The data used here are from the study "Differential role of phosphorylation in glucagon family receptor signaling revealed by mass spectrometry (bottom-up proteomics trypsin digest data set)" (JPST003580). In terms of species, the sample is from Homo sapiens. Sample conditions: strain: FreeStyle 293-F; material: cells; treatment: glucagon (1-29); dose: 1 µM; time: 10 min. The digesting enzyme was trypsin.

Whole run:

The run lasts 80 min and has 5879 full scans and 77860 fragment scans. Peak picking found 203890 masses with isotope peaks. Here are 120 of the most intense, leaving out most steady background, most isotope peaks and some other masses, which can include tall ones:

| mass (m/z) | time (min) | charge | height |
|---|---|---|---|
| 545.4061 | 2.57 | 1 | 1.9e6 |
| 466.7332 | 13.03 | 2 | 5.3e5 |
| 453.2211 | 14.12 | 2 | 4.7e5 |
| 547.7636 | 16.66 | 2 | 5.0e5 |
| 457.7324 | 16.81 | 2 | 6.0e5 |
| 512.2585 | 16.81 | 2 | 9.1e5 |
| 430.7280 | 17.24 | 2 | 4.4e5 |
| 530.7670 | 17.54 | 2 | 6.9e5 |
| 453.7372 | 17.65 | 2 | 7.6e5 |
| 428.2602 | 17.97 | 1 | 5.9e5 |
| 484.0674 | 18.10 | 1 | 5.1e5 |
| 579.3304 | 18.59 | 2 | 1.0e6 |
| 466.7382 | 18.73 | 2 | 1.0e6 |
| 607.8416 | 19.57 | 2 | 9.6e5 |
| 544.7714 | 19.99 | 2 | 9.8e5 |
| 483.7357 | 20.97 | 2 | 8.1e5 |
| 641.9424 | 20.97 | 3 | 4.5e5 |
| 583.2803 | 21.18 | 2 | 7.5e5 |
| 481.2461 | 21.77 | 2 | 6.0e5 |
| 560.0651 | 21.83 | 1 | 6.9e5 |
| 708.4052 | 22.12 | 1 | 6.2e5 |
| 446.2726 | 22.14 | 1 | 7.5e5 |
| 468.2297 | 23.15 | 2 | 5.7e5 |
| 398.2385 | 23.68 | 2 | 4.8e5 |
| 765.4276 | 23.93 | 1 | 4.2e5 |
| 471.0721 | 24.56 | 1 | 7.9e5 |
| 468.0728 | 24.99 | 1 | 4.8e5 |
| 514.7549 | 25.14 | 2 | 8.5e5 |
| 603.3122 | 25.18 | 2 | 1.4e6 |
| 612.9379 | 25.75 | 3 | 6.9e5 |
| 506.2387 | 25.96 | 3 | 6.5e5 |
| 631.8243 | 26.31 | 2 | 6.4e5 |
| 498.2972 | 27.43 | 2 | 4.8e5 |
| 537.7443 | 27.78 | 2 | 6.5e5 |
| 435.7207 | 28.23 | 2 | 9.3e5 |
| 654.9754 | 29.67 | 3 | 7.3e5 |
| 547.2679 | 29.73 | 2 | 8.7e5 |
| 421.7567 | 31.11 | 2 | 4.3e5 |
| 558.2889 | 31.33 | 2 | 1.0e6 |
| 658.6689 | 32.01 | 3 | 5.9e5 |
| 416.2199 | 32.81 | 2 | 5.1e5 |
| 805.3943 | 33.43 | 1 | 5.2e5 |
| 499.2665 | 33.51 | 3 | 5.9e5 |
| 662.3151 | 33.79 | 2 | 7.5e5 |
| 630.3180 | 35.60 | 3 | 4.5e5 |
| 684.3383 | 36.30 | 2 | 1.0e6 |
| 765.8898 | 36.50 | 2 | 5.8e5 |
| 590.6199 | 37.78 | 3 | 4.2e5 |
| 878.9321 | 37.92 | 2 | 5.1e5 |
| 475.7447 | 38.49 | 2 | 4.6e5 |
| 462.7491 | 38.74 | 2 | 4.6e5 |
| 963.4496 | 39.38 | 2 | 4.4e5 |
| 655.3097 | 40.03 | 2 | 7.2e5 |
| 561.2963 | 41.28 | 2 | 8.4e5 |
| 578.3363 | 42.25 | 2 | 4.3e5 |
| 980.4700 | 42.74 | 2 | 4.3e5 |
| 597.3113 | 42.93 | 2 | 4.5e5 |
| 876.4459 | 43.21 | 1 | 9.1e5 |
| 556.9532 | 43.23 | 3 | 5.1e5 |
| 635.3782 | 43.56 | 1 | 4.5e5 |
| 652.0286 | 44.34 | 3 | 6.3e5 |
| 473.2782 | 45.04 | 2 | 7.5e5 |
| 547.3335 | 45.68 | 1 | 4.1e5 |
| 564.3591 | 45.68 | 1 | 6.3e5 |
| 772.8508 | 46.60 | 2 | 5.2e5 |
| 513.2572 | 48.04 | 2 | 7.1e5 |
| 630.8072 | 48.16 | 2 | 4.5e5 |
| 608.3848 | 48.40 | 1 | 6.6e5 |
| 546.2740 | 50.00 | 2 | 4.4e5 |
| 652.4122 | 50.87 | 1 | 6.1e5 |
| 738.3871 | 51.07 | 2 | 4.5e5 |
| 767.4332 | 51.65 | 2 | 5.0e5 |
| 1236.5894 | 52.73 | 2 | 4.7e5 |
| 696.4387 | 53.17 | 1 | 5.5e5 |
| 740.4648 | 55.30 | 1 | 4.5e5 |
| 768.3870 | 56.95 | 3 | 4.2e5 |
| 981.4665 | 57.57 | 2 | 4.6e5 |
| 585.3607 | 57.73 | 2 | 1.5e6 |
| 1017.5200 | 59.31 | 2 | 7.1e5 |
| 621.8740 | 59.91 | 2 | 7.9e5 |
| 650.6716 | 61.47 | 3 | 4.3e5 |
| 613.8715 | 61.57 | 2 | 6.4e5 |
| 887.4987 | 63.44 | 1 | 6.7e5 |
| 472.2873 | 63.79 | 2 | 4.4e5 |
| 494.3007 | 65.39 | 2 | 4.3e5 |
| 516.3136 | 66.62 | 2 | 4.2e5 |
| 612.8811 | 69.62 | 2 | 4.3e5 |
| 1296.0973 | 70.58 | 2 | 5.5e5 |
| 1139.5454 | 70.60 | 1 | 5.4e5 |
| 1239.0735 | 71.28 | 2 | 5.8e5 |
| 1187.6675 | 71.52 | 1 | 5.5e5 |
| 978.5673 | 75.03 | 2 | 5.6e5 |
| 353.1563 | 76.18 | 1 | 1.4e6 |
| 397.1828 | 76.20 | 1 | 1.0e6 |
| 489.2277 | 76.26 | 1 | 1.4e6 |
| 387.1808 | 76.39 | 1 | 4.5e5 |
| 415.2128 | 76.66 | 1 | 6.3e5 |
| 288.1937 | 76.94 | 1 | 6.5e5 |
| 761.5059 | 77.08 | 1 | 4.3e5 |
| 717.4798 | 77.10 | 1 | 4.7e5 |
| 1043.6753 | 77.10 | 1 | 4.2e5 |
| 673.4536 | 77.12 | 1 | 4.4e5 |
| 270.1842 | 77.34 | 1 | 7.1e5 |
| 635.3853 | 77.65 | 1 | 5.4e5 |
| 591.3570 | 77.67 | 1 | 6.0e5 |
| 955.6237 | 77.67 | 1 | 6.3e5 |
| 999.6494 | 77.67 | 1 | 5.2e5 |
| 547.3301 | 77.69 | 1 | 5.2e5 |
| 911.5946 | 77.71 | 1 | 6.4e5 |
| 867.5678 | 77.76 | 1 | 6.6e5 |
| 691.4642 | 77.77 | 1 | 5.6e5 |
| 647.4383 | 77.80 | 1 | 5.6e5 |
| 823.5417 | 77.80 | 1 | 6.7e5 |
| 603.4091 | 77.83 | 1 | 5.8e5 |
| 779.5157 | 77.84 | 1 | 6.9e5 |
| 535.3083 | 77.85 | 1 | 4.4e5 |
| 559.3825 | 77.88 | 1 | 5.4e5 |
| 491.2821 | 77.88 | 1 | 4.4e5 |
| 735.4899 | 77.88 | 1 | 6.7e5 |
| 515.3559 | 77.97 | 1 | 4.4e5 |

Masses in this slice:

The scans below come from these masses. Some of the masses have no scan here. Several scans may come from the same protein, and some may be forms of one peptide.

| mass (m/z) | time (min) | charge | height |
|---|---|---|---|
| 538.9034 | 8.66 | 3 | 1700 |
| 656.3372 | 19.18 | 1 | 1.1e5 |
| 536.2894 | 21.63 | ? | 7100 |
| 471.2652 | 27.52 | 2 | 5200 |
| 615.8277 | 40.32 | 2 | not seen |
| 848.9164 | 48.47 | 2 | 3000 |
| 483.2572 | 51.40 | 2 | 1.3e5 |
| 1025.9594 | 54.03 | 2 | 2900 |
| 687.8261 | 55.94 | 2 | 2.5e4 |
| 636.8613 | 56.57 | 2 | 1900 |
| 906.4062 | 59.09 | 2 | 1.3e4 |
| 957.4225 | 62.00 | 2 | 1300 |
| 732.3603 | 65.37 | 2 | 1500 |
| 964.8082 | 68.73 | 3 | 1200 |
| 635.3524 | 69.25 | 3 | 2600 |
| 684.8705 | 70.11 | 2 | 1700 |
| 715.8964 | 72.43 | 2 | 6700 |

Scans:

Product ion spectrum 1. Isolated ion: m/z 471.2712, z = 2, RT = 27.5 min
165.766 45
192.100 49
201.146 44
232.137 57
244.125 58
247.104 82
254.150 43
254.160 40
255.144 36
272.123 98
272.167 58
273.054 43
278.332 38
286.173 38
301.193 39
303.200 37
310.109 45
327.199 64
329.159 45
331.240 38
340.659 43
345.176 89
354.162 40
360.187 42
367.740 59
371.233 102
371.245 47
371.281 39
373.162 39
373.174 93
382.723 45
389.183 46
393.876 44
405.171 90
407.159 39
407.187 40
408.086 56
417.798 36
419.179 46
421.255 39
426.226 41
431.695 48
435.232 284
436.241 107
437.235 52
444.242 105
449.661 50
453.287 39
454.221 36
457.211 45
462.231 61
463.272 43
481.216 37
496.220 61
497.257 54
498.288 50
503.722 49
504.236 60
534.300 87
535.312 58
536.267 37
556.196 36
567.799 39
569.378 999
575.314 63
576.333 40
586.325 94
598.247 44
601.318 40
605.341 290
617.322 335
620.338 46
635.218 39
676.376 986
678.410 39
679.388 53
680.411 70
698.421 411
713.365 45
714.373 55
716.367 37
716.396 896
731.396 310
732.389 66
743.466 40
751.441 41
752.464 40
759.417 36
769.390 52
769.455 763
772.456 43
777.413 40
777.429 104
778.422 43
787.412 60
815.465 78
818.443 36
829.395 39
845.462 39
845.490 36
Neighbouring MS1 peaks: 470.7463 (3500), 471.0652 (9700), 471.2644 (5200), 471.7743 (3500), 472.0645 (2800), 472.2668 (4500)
Marked peaks:
m/z 244.125: b3
m/z 254.160: y2-H2O
m/z 255.144: y2-NH3
m/z 272.123: AAE internal
m/z 272.167: y2
m/z 345.176: a4
m/z 371.245: y3
m/z 373.174: b4
m/z 453.287: y4-NH3
m/z 454.221: b5-H2O
m/z 569.378: y5
m/z 680.411: y6-H2O
m/z 698.421: y6
m/z 751.441: y7-H2O
m/z 769.455: y7
Ranking:
  TAAEVVVPR [95%]

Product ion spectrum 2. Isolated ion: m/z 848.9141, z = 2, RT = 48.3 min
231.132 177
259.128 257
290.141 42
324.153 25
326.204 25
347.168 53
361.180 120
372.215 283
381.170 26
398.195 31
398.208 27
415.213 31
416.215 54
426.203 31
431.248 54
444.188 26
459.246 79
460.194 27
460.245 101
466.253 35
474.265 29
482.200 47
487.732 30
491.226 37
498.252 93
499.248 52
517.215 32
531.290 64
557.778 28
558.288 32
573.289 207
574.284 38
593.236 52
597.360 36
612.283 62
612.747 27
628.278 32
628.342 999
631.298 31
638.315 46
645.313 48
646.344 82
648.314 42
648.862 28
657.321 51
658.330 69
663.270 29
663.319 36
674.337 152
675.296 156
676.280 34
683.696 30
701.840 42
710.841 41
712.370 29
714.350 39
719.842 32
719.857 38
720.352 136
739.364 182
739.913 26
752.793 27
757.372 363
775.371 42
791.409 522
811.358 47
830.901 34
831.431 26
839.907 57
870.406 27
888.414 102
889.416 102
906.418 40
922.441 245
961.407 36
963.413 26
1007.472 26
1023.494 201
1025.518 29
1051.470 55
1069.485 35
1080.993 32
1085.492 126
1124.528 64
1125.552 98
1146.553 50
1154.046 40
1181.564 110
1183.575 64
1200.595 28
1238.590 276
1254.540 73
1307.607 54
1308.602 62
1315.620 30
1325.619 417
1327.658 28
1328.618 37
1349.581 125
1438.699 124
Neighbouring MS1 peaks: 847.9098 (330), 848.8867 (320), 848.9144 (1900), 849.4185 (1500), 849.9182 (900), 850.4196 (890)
Marked peaks:
m/z 459.246: y3
m/z 499.248: y4-NH3
m/z 573.289: y5
m/z 674.337: y11-H2O^2+
m/z 720.352: b6
m/z 791.409: y7
m/z 839.907: precursor-H2O^2+
m/z 888.414: b7-H2O
m/z 889.416: b7-NH3
m/z 906.418: b7
m/z 1124.528: b9
m/z 1181.564: b10
m/z 1238.590: b11
Ranking:
  AIM(+15.99)RTMWFAGGFHR [60%]
  AIMRTM(+15.99)WFAGGFHR [30%]
The site of the modification is ambiguous.

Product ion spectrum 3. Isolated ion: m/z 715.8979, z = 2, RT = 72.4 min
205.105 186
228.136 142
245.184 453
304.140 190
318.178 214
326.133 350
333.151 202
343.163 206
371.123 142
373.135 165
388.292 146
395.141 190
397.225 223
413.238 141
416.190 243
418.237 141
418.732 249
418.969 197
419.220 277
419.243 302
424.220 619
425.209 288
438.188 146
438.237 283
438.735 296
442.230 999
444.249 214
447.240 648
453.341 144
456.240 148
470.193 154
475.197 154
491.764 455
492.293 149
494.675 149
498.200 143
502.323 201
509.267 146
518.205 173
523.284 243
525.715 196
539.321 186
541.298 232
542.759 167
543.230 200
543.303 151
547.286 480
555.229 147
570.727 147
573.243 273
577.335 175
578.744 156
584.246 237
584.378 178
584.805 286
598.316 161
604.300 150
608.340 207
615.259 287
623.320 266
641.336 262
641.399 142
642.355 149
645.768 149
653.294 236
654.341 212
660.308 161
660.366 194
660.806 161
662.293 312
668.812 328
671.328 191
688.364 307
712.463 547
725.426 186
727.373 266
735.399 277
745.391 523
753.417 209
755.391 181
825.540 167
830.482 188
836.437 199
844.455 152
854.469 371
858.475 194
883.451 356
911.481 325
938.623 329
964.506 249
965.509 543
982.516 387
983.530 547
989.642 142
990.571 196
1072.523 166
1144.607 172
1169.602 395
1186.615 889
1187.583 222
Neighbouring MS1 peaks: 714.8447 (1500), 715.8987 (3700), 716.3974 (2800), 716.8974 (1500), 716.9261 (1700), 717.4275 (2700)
Marked peaks:
m/z 228.136: b2
m/z 245.184: y2
m/z 326.133: b3-NH3
m/z 343.163: b3
m/z 413.238: PTLT internal
m/z 424.220: b4-H2O
m/z 425.209: b4-NH3
m/z 442.230: b4
m/z 541.298: PTLTGA internal
m/z 577.335: y6
m/z 660.366: y7-H2O
m/z 735.399: b7-H2O
m/z 753.417: b7
m/z 836.437: b8-H2O
m/z 854.469: b8
m/z 911.481: b9
m/z 964.506: b10-H2O
m/z 965.509: b10-NH3
m/z 982.516: b10
m/z 1169.602: b12-NH3
m/z 1186.615: b12
Ranking:
  QVDVPTLTGAFGIL [99%]

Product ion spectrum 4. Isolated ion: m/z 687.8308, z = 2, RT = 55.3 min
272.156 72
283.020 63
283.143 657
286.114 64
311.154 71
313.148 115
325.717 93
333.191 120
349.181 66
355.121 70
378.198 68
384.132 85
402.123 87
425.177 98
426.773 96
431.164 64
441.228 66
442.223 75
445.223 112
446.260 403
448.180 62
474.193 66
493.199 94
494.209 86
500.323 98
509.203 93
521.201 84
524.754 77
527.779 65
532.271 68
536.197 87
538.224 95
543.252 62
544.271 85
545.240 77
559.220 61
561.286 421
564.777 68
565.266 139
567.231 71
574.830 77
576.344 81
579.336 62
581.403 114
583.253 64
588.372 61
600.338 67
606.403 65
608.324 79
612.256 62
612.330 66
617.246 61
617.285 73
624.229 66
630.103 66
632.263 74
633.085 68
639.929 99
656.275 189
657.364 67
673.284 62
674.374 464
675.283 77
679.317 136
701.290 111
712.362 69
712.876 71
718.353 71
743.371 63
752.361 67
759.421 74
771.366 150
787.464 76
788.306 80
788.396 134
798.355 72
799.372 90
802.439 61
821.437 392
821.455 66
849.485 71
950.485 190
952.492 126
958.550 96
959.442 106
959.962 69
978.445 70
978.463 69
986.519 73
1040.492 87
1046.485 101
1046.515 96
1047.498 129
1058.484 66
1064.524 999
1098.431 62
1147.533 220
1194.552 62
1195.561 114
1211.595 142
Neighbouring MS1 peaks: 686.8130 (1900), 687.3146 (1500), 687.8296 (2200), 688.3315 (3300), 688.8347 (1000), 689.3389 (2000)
Marked peaks:
m/z 283.143: a2
m/z 425.177: b3
m/z 446.260: y4
m/z 538.224: FNEF internal
m/z 561.286: y5
m/z 674.374: y6
m/z 679.317: precursor-NH3^2+
m/z 701.290: b5
m/z 821.437: y7
m/z 950.485: y8
m/z 1046.515: y9-H2O
m/z 1047.498: y9-NH3
m/z 1064.524: y9
m/z 1098.431: b9-NH3
m/z 1211.595: y10
Ranking:
  YFNEFLDGELK [99%]

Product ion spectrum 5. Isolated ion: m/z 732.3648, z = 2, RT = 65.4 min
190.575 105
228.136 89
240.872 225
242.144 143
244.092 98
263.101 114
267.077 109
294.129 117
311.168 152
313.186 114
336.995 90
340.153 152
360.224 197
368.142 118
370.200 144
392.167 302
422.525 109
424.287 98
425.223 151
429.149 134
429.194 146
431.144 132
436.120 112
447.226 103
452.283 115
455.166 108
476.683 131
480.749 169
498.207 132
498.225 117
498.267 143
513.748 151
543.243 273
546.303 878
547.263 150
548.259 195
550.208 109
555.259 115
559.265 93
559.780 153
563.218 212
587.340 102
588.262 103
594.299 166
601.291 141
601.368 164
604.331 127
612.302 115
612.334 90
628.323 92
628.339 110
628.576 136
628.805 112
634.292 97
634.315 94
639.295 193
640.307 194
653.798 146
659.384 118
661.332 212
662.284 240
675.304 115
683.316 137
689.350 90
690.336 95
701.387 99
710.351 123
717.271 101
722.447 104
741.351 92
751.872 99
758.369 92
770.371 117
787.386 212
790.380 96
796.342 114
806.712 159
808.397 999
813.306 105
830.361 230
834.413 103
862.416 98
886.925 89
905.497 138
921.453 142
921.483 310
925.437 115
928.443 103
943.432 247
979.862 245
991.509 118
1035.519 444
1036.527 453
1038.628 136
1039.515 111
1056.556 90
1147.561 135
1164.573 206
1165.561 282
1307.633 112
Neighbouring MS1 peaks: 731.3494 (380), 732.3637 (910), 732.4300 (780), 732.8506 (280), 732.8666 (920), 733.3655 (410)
Marked peaks:
m/z 360.224: y3
m/z 429.194: b4
m/z 543.243: b5
m/z 546.303: y4
m/z 639.295: b6-NH3
m/z 661.332: y5
m/z 790.380: y6-H2O
m/z 808.397: y6
m/z 921.483: y7
m/z 1035.519: y8
m/z 1036.527: y8 iso1
m/z 1164.573: y9
Ranking:
  ADLENIFDWNVK [99%]

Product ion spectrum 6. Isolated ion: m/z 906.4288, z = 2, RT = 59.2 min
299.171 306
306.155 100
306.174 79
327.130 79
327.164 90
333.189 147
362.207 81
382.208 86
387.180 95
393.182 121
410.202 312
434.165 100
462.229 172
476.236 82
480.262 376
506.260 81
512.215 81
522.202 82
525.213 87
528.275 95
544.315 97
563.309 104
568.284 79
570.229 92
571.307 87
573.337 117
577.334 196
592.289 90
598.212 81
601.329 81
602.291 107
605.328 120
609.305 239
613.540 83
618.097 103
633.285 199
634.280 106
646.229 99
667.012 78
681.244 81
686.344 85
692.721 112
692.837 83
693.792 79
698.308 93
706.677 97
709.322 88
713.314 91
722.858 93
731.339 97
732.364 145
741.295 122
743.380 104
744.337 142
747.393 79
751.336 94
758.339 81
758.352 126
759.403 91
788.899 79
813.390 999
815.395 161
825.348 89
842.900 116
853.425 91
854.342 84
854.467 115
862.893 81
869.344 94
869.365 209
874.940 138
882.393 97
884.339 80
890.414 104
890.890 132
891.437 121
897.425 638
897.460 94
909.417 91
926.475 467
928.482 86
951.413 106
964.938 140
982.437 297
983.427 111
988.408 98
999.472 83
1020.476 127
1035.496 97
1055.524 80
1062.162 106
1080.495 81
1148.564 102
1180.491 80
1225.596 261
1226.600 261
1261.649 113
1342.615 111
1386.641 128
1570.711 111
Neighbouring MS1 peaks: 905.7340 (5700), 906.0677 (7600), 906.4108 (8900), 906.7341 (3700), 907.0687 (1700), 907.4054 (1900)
Marked peaks:
m/z 299.171: b3
m/z 333.189: y2
m/z 410.202: b4-NH3
m/z 480.262: y3
m/z 570.229: b5-NH3
m/z 609.305: y4
m/z 741.295: b7-NH3
m/z 758.339: b7
m/z 813.390: y6
m/z 869.365: b8-NH3
m/z 897.425: precursor-H2O^2+
m/z 926.475: y7
m/z 982.437: b9-NH3
m/z 999.472: b9
m/z 1225.596: y10
m/z 1226.600: y10 iso1
m/z 1570.711: y13
Ranking:
  QLGQC(+57.02)GNQIGFEFWK [99%]

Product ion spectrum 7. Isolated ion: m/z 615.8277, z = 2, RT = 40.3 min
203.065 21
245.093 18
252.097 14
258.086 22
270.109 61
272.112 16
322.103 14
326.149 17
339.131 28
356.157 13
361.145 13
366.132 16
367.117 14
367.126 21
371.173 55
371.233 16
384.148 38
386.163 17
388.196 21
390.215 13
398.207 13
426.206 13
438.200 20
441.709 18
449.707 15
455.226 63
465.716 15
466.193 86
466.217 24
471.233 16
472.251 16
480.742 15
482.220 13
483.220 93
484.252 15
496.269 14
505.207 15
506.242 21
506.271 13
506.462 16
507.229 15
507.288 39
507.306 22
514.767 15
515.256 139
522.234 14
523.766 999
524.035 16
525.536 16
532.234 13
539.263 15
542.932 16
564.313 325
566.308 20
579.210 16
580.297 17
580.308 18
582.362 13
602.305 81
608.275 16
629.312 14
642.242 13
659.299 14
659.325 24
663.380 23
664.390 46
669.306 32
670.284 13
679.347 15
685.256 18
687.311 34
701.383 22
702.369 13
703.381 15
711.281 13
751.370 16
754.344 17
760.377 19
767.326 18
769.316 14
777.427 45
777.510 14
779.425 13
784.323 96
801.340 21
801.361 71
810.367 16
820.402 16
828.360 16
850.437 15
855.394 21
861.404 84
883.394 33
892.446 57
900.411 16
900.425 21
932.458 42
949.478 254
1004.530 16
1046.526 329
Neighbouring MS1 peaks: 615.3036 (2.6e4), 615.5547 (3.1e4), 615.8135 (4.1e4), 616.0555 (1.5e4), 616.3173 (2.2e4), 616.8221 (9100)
Marked peaks:
m/z 270.109: PGD internal
m/z 384.148: PGDN internal
m/z 483.220: PGDNV internal
m/z 507.288: y4
m/z 514.767: y10-H2O^2+
m/z 515.256: y10-NH3^2+
m/z 523.766: y10^2+
m/z 564.313: y5
m/z 580.308: y11^2+
m/z 663.380: y6
m/z 777.427: y7
m/z 892.446: y8
m/z 932.458: y9-NH3
m/z 949.478: y9
m/z 1046.526: y10
Ranking:
  ALPGDNVGFNVK [99%]

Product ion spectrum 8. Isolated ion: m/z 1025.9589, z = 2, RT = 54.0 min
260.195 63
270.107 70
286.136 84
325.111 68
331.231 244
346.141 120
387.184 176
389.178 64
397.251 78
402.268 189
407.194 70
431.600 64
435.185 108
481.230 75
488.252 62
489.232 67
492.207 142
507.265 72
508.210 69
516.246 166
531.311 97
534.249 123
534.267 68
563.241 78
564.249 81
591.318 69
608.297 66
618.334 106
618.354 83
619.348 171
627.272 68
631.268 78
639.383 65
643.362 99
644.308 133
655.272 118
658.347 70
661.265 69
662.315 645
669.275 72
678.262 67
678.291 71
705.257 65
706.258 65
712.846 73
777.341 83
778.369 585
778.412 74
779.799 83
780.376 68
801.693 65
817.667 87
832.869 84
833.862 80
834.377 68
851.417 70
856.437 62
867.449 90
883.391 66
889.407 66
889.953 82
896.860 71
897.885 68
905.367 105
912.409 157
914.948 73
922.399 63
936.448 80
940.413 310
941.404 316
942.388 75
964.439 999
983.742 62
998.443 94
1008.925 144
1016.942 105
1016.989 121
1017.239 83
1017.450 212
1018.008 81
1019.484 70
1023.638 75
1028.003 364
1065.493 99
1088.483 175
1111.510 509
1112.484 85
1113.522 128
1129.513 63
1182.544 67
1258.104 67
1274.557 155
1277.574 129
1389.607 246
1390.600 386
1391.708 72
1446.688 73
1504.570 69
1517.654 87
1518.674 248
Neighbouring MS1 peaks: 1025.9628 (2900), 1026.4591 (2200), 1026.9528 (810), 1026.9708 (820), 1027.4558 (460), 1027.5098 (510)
Marked peaks:
m/z 260.195: y2
m/z 286.136: b3
m/z 331.231: y3
m/z 387.184: b4
m/z 402.268: y4
m/z 435.185: ADTF internal
m/z 492.207: DTFQ internal
m/z 516.246: b5-H2O
m/z 531.311: y5
m/z 534.249: b5
m/z 618.354: y6
m/z 644.308: b6-H2O
m/z 662.315: b6
m/z 777.341: b7
m/z 778.369: y7
m/z 832.869: y14^2+
m/z 883.391: y15^2+
m/z 889.407: y8-H2O
m/z 912.409: a8
m/z 922.399: b8-H2O
m/z 940.413: b8
m/z 964.439: y9
m/z 1016.942: precursor-H2O^2+
m/z 1017.450: precursor-NH3^2+
m/z 1111.510: y10
m/z 1274.557: y11
m/z 1389.607: y12
m/z 1390.600: y12 iso1
m/z 1517.654: y13
Ranking:
  VADTFQDYFGEC(+57.02)SEAAIK [99%]

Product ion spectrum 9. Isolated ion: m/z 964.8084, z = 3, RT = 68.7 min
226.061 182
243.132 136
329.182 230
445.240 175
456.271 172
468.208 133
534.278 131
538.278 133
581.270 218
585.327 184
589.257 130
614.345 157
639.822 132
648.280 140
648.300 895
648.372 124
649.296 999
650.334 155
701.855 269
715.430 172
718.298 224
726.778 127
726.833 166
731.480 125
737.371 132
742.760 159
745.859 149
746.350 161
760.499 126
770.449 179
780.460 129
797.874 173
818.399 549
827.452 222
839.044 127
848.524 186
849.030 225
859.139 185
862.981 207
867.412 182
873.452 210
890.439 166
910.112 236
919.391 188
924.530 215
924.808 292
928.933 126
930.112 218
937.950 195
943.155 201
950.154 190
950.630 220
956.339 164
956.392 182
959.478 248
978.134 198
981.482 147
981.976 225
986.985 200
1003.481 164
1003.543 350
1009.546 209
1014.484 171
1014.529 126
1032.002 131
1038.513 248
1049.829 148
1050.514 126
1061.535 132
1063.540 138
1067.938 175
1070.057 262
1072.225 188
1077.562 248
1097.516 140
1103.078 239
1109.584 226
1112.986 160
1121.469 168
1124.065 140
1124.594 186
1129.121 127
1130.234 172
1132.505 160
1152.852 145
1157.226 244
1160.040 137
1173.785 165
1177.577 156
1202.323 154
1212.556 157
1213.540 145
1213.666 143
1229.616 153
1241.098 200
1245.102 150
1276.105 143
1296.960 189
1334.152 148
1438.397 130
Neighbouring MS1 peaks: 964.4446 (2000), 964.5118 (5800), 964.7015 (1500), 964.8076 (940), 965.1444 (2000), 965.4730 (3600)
Marked peaks:
m/z 648.300: y6
m/z 649.296: b5
m/z 701.855: y14^2+
m/z 737.371: y15^2+
m/z 745.859: b12^2+
m/z 818.399: y8
m/z 867.412: y17-H2O^2+
Ranking:
  VEFLC(+57.02)IEHIDYALETGLAGIPSSDSR [25%]
  none of these [75%]

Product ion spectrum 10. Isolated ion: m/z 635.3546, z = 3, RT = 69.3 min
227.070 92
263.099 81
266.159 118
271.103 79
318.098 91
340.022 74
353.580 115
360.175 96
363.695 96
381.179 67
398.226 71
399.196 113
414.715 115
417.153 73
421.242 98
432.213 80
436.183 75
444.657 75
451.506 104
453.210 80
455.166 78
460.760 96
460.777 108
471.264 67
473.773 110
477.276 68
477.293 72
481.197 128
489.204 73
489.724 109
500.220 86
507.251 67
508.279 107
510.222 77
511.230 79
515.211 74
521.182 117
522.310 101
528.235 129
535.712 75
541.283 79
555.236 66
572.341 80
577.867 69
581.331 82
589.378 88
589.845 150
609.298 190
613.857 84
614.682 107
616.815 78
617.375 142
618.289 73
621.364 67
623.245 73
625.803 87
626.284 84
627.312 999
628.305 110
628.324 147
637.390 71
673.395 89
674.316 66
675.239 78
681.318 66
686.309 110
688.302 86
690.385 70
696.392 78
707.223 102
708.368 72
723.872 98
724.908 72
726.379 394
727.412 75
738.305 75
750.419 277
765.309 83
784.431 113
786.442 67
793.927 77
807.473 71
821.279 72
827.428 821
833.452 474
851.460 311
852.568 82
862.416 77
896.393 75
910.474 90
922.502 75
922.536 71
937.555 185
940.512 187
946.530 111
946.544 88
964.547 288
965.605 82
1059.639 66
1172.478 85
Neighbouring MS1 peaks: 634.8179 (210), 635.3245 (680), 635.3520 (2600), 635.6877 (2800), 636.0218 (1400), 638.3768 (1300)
Marked peaks:
m/z 363.695: y6^2+
m/z 399.196: y3
m/z 473.773: b9-H2O^2+
m/z 522.310: b5
m/z 528.235: y4
m/z 589.845: b11^2+
m/z 609.298: y5-H2O
m/z 617.375: b6-H2O
m/z 627.312: y5
m/z 708.368: y6-H2O
m/z 726.379: y6
m/z 750.419: b7
m/z 827.428: y7
m/z 833.452: b8-H2O
m/z 851.460: b8
m/z 922.502: y8-H2O
m/z 940.512: y8
m/z 946.530: b9-H2O
m/z 964.547: b9
m/z 1059.639: b10-H2O
Ranking:
  GILHTIDTILTVVEDHK [99%]

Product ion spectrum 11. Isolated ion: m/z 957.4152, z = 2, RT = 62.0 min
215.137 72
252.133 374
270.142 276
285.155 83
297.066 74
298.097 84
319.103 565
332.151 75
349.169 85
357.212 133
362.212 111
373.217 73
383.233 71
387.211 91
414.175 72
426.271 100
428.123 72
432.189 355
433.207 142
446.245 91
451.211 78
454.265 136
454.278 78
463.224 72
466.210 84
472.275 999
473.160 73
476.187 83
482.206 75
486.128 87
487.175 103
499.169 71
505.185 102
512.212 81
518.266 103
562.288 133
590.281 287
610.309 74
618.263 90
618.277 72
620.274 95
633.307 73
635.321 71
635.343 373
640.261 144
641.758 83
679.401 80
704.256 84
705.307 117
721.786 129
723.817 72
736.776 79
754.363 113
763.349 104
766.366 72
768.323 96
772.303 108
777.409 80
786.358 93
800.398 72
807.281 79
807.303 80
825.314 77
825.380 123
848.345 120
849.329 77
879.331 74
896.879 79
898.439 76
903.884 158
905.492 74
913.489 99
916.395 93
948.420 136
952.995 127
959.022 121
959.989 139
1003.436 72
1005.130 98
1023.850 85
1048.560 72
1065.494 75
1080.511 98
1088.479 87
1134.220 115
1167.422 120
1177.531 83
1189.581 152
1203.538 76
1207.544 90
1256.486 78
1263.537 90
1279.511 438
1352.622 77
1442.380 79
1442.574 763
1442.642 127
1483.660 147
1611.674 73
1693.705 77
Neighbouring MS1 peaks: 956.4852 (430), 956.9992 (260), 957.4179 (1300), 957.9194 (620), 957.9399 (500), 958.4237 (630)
Marked peaks:
m/z 319.103: b3
m/z 357.212: y4-H2O
m/z 383.233: PATI internal
m/z 414.175: b4-H2O
m/z 432.189: b4
m/z 433.207: YPAT internal
m/z 454.265: y5-H2O
m/z 472.275: y5
m/z 618.277: b5
m/z 635.343: y6
m/z 705.307: b6
m/z 948.420: precursor-H2O^2+
m/z 1080.511: y10
m/z 1279.511: b11
m/z 1442.574: b12
m/z 1693.705: b15-H2O
Ranking:
  C(+57.02)SAIWSEDGC(+57.02)IYPATIA [85%]
  none of these [15%]

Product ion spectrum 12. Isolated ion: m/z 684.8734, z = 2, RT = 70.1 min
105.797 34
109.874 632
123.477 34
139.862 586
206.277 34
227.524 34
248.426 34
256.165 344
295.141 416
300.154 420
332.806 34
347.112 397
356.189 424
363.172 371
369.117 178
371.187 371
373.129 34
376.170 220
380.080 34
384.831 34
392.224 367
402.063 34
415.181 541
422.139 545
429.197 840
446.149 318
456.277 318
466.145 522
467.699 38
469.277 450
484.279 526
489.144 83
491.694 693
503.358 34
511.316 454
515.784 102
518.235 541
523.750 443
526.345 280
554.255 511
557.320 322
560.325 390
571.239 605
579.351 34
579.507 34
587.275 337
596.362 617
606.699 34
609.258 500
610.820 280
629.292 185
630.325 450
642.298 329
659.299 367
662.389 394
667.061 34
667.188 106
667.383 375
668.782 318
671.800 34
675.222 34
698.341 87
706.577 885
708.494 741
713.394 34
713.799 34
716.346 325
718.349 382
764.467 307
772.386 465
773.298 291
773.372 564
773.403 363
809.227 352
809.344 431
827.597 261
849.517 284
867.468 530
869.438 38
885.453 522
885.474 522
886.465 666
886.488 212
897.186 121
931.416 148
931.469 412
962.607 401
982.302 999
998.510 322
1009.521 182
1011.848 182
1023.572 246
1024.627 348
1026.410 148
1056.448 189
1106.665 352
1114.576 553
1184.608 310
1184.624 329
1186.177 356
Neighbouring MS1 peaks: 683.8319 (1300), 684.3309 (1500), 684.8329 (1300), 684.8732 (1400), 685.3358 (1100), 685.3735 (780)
Marked peaks:
m/z 256.165: b3
m/z 356.189: y3
m/z 371.187: b4
m/z 469.277: y4
m/z 484.279: b5
m/z 579.351: b6-H2O
m/z 772.386: y7
m/z 867.468: y8-H2O
m/z 885.474: y8
m/z 1184.608: y11
Ranking:
  ALADILSESLHSL [70%]
  none of these [30%]

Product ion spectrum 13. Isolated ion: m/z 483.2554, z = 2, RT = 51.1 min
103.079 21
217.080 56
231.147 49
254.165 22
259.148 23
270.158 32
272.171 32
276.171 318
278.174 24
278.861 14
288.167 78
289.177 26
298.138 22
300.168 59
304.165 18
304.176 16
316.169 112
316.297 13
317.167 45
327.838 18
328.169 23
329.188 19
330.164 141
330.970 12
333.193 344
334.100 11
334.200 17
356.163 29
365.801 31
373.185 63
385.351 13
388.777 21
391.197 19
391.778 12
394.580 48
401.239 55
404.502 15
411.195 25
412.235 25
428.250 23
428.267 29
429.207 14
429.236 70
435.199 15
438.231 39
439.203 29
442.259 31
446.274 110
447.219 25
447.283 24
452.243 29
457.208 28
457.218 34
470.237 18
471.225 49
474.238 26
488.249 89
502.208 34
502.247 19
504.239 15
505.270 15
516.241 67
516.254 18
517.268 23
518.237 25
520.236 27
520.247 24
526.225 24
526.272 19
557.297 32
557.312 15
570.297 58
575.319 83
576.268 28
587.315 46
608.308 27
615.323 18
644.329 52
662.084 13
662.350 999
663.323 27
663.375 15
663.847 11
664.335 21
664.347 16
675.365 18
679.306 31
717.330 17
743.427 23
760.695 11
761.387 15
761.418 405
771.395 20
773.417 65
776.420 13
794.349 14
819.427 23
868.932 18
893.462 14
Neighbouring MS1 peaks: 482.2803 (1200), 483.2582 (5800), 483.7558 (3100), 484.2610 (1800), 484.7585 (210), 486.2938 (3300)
Marked peaks: -
Ranking: unidentified

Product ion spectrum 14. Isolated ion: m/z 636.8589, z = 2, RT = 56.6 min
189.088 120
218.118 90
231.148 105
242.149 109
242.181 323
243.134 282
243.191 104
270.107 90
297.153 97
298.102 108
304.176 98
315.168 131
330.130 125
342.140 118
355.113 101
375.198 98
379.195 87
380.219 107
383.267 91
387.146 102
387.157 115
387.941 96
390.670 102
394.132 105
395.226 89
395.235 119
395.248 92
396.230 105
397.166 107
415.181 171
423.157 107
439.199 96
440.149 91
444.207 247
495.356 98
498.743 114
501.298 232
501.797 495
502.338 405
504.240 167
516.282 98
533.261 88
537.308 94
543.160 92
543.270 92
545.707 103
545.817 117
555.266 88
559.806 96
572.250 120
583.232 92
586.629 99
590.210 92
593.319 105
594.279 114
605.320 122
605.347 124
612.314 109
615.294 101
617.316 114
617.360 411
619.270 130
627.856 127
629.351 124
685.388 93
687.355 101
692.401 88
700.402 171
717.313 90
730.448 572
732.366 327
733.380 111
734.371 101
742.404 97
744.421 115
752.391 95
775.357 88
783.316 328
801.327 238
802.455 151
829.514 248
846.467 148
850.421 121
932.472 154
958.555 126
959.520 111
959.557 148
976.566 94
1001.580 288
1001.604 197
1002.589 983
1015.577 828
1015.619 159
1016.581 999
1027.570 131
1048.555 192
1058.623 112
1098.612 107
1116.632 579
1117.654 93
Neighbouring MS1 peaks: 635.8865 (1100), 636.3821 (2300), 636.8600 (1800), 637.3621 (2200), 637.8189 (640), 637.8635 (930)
Marked peaks:
m/z 297.153: b3-H2O
m/z 315.168: b3
m/z 444.207: b4
m/z 502.338: y4
m/z 543.270: b5
m/z 617.360: y5
m/z 627.856: precursor-H2O^2+
m/z 730.448: y6
m/z 829.514: y7
m/z 958.555: y8
m/z 959.557: y8 iso1
m/z 1015.577: y9
m/z 1016.581: y9 iso1
m/z 1098.612: b10
m/z 1116.632: y10
Ranking:
  (+57.02)-VTGEVLDILTR [90%]

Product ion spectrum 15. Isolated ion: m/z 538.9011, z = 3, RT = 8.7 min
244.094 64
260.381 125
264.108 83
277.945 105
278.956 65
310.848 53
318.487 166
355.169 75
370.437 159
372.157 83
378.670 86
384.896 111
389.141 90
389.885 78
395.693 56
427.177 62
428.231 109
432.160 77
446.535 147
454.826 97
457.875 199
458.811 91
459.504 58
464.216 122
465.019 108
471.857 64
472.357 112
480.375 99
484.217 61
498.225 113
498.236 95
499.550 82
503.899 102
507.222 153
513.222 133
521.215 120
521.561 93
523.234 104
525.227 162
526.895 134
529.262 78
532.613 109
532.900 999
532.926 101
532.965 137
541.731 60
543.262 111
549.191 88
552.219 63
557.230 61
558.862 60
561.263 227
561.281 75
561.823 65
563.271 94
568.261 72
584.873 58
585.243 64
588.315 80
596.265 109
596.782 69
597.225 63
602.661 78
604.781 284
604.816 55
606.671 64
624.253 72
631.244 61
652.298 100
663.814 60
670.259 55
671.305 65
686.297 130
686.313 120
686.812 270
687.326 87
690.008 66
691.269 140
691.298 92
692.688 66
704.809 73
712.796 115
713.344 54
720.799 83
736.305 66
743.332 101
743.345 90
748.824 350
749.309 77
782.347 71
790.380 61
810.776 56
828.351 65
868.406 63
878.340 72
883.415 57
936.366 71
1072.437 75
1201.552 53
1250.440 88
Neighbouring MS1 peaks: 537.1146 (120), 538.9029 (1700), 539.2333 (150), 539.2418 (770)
Marked peaks:
m/z 244.094: b2
m/z 389.141: b3-H2O
m/z 395.693: y6^2+
m/z 428.231: y3-H2O
m/z 457.875: y10^3+
m/z 464.216: y7^2+
m/z 532.900: precursor-H2O^3+
m/z 543.262: y4-H2O
m/z 561.263: y8^2+
m/z 561.281: y4
m/z 585.243: b9^2+
m/z 596.265: y9-NH3^2+
m/z 604.781: y9^2+
m/z 670.259: b5-H2O
m/z 686.313: y10^2+
m/z 720.799: b11^2+
m/z 743.332: y11^2+
m/z 790.380: y6
Ranking:
  ENYSH(+57.02)HTQDDRR [70%]
  none of these [30%]

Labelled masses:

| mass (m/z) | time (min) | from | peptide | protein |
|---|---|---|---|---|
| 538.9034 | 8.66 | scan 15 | ENYSH(+57.02)HTQDDRR (uncertain) | TAF15, if the peptide is right |
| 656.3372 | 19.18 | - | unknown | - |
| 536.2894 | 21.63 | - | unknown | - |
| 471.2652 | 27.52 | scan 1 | TAAEVVVPR | IGF2BP1 |
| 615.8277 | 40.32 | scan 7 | ALPGDNVGFNVK | EEF1A1 (or a close relative) |
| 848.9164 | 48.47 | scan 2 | AIM(+15.99)RTMWFAGGFHR (site uncertain) | LPCAT1 |
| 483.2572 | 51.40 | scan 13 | unknown | - |
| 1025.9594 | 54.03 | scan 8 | VADTFQDYFGEC(+57.02)SEAAIK | AP3M1 |
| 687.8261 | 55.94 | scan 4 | YFNEFLDGELK | EXOC5 |
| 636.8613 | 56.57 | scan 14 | (+57.02)-VTGEVLDILTR | FLOT1 |
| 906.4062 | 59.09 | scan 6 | QLGQC(+57.02)GNQIGFEFWK | TUBG1 (or a close relative) |
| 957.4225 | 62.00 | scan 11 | C(+57.02)SAIWSEDGC(+57.02)IYPATIA | SMN1 |
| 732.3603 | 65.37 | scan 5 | ADLENIFDWNVK | SPCS3 |
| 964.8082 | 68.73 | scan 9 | VEFLC(+57.02)IEHIDYALETGLAGIPSSDSR (only a guess) | EXOC5, if the peptide is right |
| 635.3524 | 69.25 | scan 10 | GILHTIDTILTVVEDHK | IPO8 |
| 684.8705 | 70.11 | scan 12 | ALADILSESLHSL (uncertain) | TTI1, if the peptide is right |
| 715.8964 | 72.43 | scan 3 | QVDVPTLTGAFGIL | ATP5F1D |